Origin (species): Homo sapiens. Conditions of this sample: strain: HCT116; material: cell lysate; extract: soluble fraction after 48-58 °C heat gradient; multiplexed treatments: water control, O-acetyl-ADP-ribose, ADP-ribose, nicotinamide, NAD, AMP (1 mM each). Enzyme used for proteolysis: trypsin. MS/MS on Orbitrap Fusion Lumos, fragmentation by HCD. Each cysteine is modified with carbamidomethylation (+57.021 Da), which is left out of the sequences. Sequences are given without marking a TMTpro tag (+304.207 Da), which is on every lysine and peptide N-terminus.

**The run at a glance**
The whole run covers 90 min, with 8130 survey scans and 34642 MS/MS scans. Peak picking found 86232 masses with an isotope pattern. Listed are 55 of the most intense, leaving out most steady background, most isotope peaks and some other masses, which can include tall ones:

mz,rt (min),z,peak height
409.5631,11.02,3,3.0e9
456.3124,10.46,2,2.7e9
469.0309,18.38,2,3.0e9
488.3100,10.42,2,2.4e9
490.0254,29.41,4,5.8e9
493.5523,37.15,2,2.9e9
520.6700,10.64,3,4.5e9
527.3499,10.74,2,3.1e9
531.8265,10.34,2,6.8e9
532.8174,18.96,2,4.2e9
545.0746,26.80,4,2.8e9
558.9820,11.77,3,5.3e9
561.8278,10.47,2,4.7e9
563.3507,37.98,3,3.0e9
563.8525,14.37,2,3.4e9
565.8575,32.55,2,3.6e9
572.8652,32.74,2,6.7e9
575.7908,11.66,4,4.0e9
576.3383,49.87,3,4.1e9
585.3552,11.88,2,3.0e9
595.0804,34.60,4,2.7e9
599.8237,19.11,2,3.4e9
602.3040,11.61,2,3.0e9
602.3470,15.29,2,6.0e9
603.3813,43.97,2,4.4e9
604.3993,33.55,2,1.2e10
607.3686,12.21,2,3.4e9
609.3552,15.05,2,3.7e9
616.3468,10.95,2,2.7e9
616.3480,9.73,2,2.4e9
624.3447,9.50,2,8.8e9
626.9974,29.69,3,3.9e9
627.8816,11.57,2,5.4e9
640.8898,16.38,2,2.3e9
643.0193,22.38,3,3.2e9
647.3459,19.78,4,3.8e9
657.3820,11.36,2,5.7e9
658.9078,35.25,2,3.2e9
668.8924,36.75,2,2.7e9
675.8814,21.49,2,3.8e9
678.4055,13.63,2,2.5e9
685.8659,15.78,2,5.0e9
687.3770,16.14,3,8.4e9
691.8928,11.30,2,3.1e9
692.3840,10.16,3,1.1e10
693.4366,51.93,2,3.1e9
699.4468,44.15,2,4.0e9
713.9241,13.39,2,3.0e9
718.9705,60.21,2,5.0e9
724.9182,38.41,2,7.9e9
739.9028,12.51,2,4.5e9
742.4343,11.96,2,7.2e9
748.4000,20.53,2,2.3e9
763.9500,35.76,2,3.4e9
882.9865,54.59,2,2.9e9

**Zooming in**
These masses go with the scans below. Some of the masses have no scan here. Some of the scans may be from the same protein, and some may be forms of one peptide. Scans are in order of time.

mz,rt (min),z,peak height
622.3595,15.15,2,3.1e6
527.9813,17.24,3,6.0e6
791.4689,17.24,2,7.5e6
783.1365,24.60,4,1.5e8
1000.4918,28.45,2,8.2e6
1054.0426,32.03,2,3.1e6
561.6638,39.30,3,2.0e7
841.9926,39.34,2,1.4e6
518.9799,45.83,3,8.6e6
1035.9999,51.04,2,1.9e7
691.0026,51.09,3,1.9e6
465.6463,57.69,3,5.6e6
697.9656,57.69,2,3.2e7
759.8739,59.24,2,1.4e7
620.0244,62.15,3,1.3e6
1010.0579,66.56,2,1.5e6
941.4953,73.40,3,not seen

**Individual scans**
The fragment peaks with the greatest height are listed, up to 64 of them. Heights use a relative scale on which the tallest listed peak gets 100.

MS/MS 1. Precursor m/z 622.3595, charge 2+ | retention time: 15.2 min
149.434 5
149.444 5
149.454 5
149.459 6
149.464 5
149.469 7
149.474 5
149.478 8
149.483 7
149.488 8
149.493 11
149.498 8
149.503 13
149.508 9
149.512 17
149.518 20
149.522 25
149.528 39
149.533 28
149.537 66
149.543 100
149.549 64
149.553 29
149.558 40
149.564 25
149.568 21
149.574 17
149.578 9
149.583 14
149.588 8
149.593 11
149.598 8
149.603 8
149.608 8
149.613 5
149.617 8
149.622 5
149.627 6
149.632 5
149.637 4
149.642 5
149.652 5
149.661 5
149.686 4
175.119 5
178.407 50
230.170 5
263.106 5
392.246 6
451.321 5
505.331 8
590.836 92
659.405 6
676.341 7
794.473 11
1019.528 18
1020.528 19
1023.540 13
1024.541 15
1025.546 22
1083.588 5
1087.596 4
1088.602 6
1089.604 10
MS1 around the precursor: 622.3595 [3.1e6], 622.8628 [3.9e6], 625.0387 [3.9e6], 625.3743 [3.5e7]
Candidates: no confident match

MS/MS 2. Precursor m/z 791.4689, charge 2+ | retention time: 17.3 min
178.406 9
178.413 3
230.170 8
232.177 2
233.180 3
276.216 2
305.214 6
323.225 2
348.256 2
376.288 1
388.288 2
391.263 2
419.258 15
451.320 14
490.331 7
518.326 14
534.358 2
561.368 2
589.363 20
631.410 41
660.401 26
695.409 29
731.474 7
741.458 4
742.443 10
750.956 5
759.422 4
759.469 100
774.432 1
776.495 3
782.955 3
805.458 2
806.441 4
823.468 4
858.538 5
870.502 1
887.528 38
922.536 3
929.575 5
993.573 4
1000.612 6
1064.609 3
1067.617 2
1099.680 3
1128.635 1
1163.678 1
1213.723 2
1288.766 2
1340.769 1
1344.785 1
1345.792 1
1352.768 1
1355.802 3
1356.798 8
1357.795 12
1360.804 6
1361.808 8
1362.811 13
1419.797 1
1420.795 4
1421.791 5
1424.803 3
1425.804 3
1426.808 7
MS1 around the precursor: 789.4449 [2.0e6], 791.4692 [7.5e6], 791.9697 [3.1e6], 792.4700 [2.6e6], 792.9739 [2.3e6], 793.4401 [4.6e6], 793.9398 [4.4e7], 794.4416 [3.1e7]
Candidates:
1) NVAAVQPM[Oxidation]K, probability 99%
Protein: Ribosome quality control complex subunit NEMF (NEMF, O60524)
Annotation: 305.214 [intact tag]; 391.263 [a1]; 419.258 [b1]; 451.320 [y1]; 490.331 [a2]; 518.326 [b2]; 534.358 [y2-64]; 561.368 [a3]; 589.363 [b3]; 631.410 [y3-64]; 660.401 [b4]; 695.409 [y3]; 731.474 [a5]; 741.458 [b5-18]; 742.443 [b5-17]; 759.469 [b5]; 782.955 [precursor-17^2]; 805.458 [y4-18]; 806.441 [y4-17]; 823.468 [y4]; 858.538 [y5-64]; 870.502 [b6-17]; 887.528 [b6]; 922.536 [y5]; 929.575 [y6-64]; 993.573 [y6]; 1000.612 [y7-64]; 1064.609 [y7]; 1067.617 [b8-64]; 1099.680 [y8-64]; 1163.678 [y8]

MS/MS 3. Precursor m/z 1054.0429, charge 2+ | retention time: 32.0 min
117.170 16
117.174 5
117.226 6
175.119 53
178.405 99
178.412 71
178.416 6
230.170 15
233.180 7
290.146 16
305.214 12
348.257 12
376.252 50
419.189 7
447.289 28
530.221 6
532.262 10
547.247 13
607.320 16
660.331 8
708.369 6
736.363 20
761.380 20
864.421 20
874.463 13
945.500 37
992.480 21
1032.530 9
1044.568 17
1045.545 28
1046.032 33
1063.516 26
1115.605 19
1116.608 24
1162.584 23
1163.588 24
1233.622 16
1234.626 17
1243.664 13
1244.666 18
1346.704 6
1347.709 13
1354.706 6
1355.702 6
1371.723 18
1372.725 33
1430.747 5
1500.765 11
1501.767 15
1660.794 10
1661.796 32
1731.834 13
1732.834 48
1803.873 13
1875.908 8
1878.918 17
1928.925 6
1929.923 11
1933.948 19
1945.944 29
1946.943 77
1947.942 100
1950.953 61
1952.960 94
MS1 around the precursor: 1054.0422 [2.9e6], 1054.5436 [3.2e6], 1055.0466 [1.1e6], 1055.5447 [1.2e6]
Candidates:
1) AACEQQAVALTLQEDR, probability 99%
Protein: Protein PAXX (PAXX, Q9BUH6)
Annotation: 175.119 [y1]; 290.146 [y2]; 305.214 [intact tag]; 348.257 [a1]; 376.252 [b1]; 419.189 [y3]; 447.289 [b2]; 530.221 [y4-17]; 547.247 [y4]; 607.320 [b3]; 660.331 [y5]; 708.369 [a4]; 736.363 [b4]; 761.380 [y6]; 864.421 [b5]; 874.463 [y7]; 945.500 [y8]; 992.480 [b6]; 1044.568 [y9]; 1063.516 [b7]; 1115.605 [y10]; 1116.608 [y10 13C]; 1162.584 [b8]; 1163.588 [b8 13C]; 1233.622 [b9]; 1234.626 [b9 13C]; 1243.664 [y11]; 1244.666 [y11 13C]; 1346.704 [b10]; 1354.706 [y12-17]; 1355.702 [y12-17 13C]; 1371.723 [y12]; 1500.765 [y13]; 1501.767 [y13 13C]; 1660.794 [y14]; 1731.834 [y15]

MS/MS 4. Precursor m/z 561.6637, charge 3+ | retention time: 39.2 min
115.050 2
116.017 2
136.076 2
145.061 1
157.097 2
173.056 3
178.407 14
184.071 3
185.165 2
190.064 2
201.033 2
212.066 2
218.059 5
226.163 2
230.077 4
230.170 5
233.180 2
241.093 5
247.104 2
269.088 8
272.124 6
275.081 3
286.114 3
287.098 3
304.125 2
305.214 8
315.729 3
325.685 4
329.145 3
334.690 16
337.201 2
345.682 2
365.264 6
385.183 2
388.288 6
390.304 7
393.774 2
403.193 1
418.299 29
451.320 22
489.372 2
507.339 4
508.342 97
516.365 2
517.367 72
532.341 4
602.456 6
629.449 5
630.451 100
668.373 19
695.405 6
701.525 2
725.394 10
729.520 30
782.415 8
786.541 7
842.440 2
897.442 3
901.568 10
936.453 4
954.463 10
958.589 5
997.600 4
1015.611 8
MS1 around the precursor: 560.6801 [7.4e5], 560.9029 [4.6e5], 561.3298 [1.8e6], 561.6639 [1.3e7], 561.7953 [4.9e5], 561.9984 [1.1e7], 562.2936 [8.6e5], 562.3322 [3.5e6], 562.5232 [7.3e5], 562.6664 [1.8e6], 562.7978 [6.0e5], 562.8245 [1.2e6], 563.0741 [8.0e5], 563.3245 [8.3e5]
Candidates:
1) IVIVGDGGCGK, probability 99%
Protein: Rho-related GTP-binding protein RhoF (RHOF, Q9HBH0)
Annotation: 115.050 [GG internal]; 145.061 [GD-28 internal]; 157.097 [VG internal]; 173.056 [GD internal]; 190.064 [GC-28 internal]; 218.059 [GC internal]; 226.163 [y1^2]; 230.077 [GDG internal]; 272.124 [VGD internal]; 275.081 [GGC internal]; 287.098 [GDGG internal]; 305.214 [intact tag]; 329.145 [VGDG internal]; 334.690 [y3^2]; 390.304 [a1]; 418.299 [b1]; 451.320 [y1]; 489.372 [a2]; 508.342 [y2]; 517.367 [b2]; 602.456 [a3]; 630.451 [b3]; 668.373 [y3]; 701.525 [a4]; 725.394 [y4]; 729.520 [b4]; 782.415 [y5]; 786.541 [b5]; 897.442 [y6]; 901.568 [b6]; 936.453 [y7-18]; 954.463 [y7]; 958.589 [b7]; 997.600 [b8-18]; 1015.611 [b8]

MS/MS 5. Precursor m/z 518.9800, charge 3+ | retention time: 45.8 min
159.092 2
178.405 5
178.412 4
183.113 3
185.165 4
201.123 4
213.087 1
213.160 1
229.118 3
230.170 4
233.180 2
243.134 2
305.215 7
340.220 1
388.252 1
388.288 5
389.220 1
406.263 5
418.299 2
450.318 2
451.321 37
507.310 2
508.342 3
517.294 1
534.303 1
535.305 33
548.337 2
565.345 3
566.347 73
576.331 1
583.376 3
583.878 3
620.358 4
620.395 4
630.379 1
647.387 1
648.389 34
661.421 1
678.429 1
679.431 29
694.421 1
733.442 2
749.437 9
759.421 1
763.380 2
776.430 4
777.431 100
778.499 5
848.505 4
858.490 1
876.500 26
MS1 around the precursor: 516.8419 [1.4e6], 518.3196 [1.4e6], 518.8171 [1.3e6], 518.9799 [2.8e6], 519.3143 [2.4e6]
Candidates:
1) TELEVLDK, probability 99%
Protein: Intersectin-2 (ITSN2, Q9NZM3)
Annotation: 185.165 [VL-28 internal]; 201.123 [EV-28 internal]; 213.160 [VL internal]; 229.118 [EV internal]; 243.134 [EL internal]; 305.215 [intact tag]; 340.220 [y3^2]; 406.263 [b1]; 451.321 [y1]; 507.310 [a2]; 517.294 [b2-18]; 535.305 [b2]; 548.337 [y2-18]; 566.347 [y2]; 620.395 [a3]; 630.379 [b3-18]; 648.389 [b3]; 661.421 [y3-18]; 679.431 [y3]; 749.437 [a4]; 759.421 [b4-18]; 777.431 [b4]; 778.499 [y4]; 848.505 [a5]; 858.490 [b5-18]; 876.500 [b5]

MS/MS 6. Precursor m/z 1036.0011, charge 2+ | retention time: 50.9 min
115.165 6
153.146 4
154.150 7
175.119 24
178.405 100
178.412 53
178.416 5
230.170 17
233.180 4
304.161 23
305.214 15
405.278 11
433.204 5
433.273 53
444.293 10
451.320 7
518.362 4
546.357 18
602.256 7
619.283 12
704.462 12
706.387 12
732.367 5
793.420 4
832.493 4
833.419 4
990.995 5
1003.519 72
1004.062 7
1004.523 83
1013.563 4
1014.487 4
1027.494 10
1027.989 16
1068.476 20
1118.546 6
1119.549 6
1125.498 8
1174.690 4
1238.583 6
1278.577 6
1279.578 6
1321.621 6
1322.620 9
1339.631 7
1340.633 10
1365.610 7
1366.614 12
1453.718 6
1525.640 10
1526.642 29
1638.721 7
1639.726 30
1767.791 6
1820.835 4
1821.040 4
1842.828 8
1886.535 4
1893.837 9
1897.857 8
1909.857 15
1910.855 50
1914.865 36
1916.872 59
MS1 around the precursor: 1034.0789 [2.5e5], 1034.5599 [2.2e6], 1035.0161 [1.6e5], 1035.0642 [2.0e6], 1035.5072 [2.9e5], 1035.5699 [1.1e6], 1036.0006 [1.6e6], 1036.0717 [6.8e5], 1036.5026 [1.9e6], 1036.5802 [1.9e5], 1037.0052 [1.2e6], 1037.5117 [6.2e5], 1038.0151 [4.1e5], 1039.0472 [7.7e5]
Candidates:
1) QICSCDGLTIWEER, probability 99%
Protein: Copper chaperone for superoxide dismutase (CCS, O14618)
Annotation: 175.119 [y1]; 304.161 [y2]; 305.214 [intact tag]; 405.278 [a1]; 433.204 [y3]; 433.273 [b1]; 518.362 [a2]; 546.357 [b2]; 602.256 [y4-17]; 619.283 [y4]; 706.387 [b3]; 732.367 [y5]; 793.420 [b4]; 833.419 [y6]; 1003.519 [y8]; 1004.523 [y8 13C]; 1027.494 [precursor-17^2]; 1027.989 [precursor-17^2 13C]; 1068.476 [b6]; 1118.546 [y9]; 1119.549 [y9 13C]; 1125.498 [b7]; 1238.583 [b8]; 1278.577 [y10]; 1279.578 [y10 13C]; 1321.621 [b9-18]; 1322.620 [b9-18 13C]; 1339.631 [b9]; 1340.633 [b9 13C]; 1365.610 [y11]; 1525.640 [y12]; 1638.721 [y13]

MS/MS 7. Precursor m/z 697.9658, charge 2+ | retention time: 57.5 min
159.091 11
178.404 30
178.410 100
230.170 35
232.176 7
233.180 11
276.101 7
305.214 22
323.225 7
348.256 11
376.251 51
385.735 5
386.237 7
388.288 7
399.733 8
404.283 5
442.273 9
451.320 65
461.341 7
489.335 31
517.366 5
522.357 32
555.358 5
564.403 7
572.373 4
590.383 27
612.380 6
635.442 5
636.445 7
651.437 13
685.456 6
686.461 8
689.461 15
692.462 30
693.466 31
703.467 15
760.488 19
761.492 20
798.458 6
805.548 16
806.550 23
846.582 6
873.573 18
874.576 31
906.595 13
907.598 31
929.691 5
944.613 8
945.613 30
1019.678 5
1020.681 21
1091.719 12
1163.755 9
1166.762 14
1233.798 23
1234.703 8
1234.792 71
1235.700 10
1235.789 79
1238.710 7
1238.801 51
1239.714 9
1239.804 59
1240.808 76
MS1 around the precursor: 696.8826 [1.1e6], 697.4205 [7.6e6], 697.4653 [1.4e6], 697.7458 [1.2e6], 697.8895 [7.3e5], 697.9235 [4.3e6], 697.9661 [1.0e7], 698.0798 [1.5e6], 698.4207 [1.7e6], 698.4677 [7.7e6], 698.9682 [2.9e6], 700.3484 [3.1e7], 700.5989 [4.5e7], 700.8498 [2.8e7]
Candidates:
1) ALTLGLAK, probability 99%
Protein: Protein PAXX (PAXX, Q9BUH6)
Annotation: 305.214 [intact tag]; 348.256 [a1]; 376.251 [b1]; 451.320 [y1]; 461.341 [a2]; 489.335 [b2]; 522.357 [y2]; 572.373 [b3-18]; 590.383 [b3]; 635.442 [y3]; 685.456 [b4-18]; 692.462 [y4]; 703.467 [b4]; 760.488 [b5]; 805.548 [y5]; 873.573 [b6]; 906.595 [y6]; 944.613 [b7]; 1019.678 [y7]

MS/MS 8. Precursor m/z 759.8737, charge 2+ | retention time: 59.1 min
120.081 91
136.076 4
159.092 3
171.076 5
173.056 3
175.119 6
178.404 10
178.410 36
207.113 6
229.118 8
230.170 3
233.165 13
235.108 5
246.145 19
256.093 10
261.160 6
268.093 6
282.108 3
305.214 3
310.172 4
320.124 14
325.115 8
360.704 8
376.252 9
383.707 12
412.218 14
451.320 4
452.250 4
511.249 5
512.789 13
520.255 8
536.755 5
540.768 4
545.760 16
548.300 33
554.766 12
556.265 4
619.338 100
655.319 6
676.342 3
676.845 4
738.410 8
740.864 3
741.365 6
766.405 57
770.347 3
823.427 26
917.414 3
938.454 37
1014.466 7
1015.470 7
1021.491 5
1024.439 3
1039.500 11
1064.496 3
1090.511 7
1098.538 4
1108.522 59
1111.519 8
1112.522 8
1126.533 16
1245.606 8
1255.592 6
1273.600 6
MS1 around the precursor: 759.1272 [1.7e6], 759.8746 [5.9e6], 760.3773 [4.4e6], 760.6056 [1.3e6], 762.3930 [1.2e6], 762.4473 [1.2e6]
Candidates:
1) AGDAFGDTSFLN, probability 99%
Protein: Cdc42 effector protein 4 (CDC42EP4, Q9H3Q1)
Annotation: 120.081 [F immonium]; 173.056 [GD internal]; 207.113 [SF-28 internal]; 229.118 [y2-17]; 233.165 [FL-28 internal]; 235.108 [SF internal]; 246.145 [y2]; 261.160 [FL internal]; 305.214 [intact tag]; 320.124 [FGD internal]; 376.252 [b1]; 548.300 [b3]; 619.338 [b4]; 738.410 [a5]; 766.405 [b5]; 823.427 [b6]; 938.454 [b7]; 1021.491 [b8-18]; 1039.500 [b8]; 1098.538 [a9]; 1108.522 [b9-18]; 1126.533 [b9]; 1245.606 [a10]; 1255.592 [b10-18]; 1273.600 [b10]

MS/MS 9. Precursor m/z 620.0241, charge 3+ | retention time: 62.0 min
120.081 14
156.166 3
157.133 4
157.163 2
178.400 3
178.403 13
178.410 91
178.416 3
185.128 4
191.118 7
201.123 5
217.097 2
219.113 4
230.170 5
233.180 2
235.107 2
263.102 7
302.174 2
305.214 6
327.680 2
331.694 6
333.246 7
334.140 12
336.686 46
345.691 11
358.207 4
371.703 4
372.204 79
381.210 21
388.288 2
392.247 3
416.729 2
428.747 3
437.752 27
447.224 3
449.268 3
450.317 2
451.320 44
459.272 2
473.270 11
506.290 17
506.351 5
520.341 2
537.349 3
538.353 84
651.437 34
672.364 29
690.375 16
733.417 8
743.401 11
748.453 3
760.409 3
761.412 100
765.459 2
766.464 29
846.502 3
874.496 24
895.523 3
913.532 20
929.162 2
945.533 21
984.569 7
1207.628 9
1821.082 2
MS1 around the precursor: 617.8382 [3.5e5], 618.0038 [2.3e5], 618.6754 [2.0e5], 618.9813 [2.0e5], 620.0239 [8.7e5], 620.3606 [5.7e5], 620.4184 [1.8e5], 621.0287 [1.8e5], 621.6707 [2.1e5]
Candidates:
1) SGGPSALAFDLSK, probability 99%
Protein: Protein PAXX (PAXX, Q9BUH6)
Annotation: 120.081 [F immonium]; 157.133 [AL-28 internal]; 185.128 [AL internal]; 191.118 [AF-28 internal]; 201.123 [LS internal]; 219.113 [AF internal]; 235.107 [FD-28 internal]; 263.102 [FD internal]; 305.214 [intact tag]; 334.140 [AFD internal]; 392.247 [b1]; 447.224 [LAFD internal]; 449.268 [b2]; 451.320 [y1]; 506.290 [b3]; 520.341 [y2-18]; 538.353 [y2]; 651.437 [y3]; 672.364 [b5-18]; 690.375 [b5]; 733.417 [a6]; 743.401 [b6-18]; 748.453 [y4-18]; 761.412 [b6]; 766.464 [y4]; 846.502 [a7]; 874.496 [b7]; 895.523 [y5-18]; 913.532 [y5]; 945.533 [b8]; 984.569 [y6]; 1207.628 [b10]

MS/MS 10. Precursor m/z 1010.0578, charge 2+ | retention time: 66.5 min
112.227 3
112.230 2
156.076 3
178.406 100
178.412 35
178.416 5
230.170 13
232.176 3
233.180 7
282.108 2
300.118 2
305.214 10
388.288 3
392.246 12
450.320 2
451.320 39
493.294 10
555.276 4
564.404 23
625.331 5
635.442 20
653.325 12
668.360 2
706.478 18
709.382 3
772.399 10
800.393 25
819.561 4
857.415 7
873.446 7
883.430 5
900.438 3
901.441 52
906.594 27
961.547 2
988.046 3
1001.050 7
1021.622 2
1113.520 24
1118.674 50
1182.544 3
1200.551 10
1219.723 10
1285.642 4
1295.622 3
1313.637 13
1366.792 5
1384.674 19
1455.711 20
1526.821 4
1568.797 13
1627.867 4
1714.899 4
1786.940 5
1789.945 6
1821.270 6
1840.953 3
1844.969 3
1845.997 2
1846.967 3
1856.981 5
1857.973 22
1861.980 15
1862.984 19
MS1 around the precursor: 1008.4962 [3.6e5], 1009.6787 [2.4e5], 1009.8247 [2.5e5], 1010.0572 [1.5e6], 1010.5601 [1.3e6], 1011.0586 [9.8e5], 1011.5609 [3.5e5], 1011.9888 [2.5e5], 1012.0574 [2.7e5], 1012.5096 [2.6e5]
Candidates:
1) STCFTPDSLAALK, probability 99%
Protein: Protein PAXX (PAXX, Q9BUH6)
Annotation: 282.108 [PDS-18 internal]; 300.118 [PDS internal]; 305.214 [intact tag]; 392.246 [b1]; 451.320 [y1]; 493.294 [b2]; 555.276 [PDSLAA internal]; 564.404 [y2]; 625.331 [a3]; 635.442 [y3]; 653.325 [b3]; 706.478 [y4]; 772.399 [a4]; 800.393 [b4]; 819.561 [y5]; 873.446 [a5]; 883.430 [b5-18]; 901.441 [b5]; 906.594 [y6]; 1001.050 [precursor-18^2]; 1021.622 [y7]; 1113.520 [b7]; 1118.674 [y8]; 1182.544 [b8-18]; 1200.551 [b8]; 1219.723 [y9]; 1285.642 [a9]; 1295.622 [b9-18]; 1313.637 [b9]; 1366.792 [y10]; 1384.674 [b10]; 1455.711 [b11]; 1526.821 [y11]; 1568.797 [b12]; 1627.867 [y12]

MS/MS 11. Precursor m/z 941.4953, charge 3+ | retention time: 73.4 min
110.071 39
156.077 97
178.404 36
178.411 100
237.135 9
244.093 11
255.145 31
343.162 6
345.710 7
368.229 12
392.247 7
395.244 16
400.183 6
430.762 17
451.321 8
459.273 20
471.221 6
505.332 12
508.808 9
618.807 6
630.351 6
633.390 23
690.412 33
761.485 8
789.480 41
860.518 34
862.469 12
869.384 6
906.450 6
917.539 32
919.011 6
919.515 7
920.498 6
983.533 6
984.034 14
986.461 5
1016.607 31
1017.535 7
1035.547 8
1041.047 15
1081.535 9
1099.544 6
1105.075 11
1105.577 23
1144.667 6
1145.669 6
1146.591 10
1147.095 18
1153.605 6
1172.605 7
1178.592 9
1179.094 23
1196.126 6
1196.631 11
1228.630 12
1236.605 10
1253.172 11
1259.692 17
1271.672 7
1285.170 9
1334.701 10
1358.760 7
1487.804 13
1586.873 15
Candidates:
1) SLQGVAGVQDVEVHLEDQM[Oxidation]VLVH, probability 99%
Protein: Copper chaperone for superoxide dismutase (CCS, O14618)
Annotation: 110.071 [H immonium]; 156.077 [y1]; 237.135 [y2-18]; 244.093 [QD internal]; 255.145 [y2]; 343.162 [VQD internal]; 368.229 [y3]; 392.247 [b1]; 400.183 [GVQD internal]; 505.332 [b2]; 618.807 [y10^2]; 633.390 [b3]; 690.412 [b4]; 761.485 [a5]; 789.480 [b5]; 860.518 [b6]; 862.469 [b14^2]; 917.539 [b7]; 919.011 [b15^2]; 919.515 [b15^2 13C]; 983.533 [b16^2]; 986.461 [y8]; 1016.607 [b8]; 1035.547 [y9-64]; 1041.047 [b17^2]; 1081.535 [y9-18]; 1099.544 [y9]; 1105.075 [b18^2]; 1105.577 [b18^2 13C]; 1144.667 [b9]; 1145.669 [b9 13C]; 1172.605 [y10-64]; 1178.592 [b19^2]; 1179.094 [b19^2 13C]; 1236.605 [y10]; 1259.692 [b10]; 1271.672 [y11-64]; 1358.760 [b11]; 1487.804 [b12]; 1586.873 [b13]

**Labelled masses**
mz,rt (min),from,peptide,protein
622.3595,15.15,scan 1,unassigned,-
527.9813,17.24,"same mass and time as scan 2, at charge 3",NVAAVQPM[Oxidation]K,NEMF
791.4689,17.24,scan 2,NVAAVQPM[Oxidation]K,NEMF
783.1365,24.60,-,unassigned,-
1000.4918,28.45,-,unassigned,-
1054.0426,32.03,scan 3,AACEQQAVALTLQEDR,PAXX
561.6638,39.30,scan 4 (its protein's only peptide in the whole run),IVIVGDGGCGK,RHOF (rests on one peptide)
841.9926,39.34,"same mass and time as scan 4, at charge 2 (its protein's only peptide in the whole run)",IVIVGDGGCGK,RHOF (rests on one peptide)
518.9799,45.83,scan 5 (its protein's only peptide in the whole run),TELEVLDK,ITSN2 (rests on one peptide)
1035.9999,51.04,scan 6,QICSCDGLTIWEER,CCS
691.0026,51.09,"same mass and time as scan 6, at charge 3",QICSCDGLTIWEER,CCS
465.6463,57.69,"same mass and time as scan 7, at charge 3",ALTLGLAK,PAXX
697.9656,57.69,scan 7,ALTLGLAK,PAXX
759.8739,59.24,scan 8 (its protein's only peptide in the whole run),AGDAFGDTSFLN,CDC42EP4 (rests on one peptide)
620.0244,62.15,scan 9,SGGPSALAFDLSK,PAXX
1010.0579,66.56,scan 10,STCFTPDSLAALK,PAXX
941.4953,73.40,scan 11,SLQGVAGVQDVEVHLEDQM[Oxidation]VLVH,CCS

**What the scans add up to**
- Scans 3, 7, 9 and 10: 4 peptides of Protein PAXX (PAXX, Q9BUH6). These scans cover residues 49-61, 78-93, 99-111 and 123-130 of its 204 residues.
- Scans 6 and 11: 2 peptides of Copper chaperone for superoxide dismutase (CCS, O14618). These scans cover residues 32-54 and 242-255 of its 274 residues.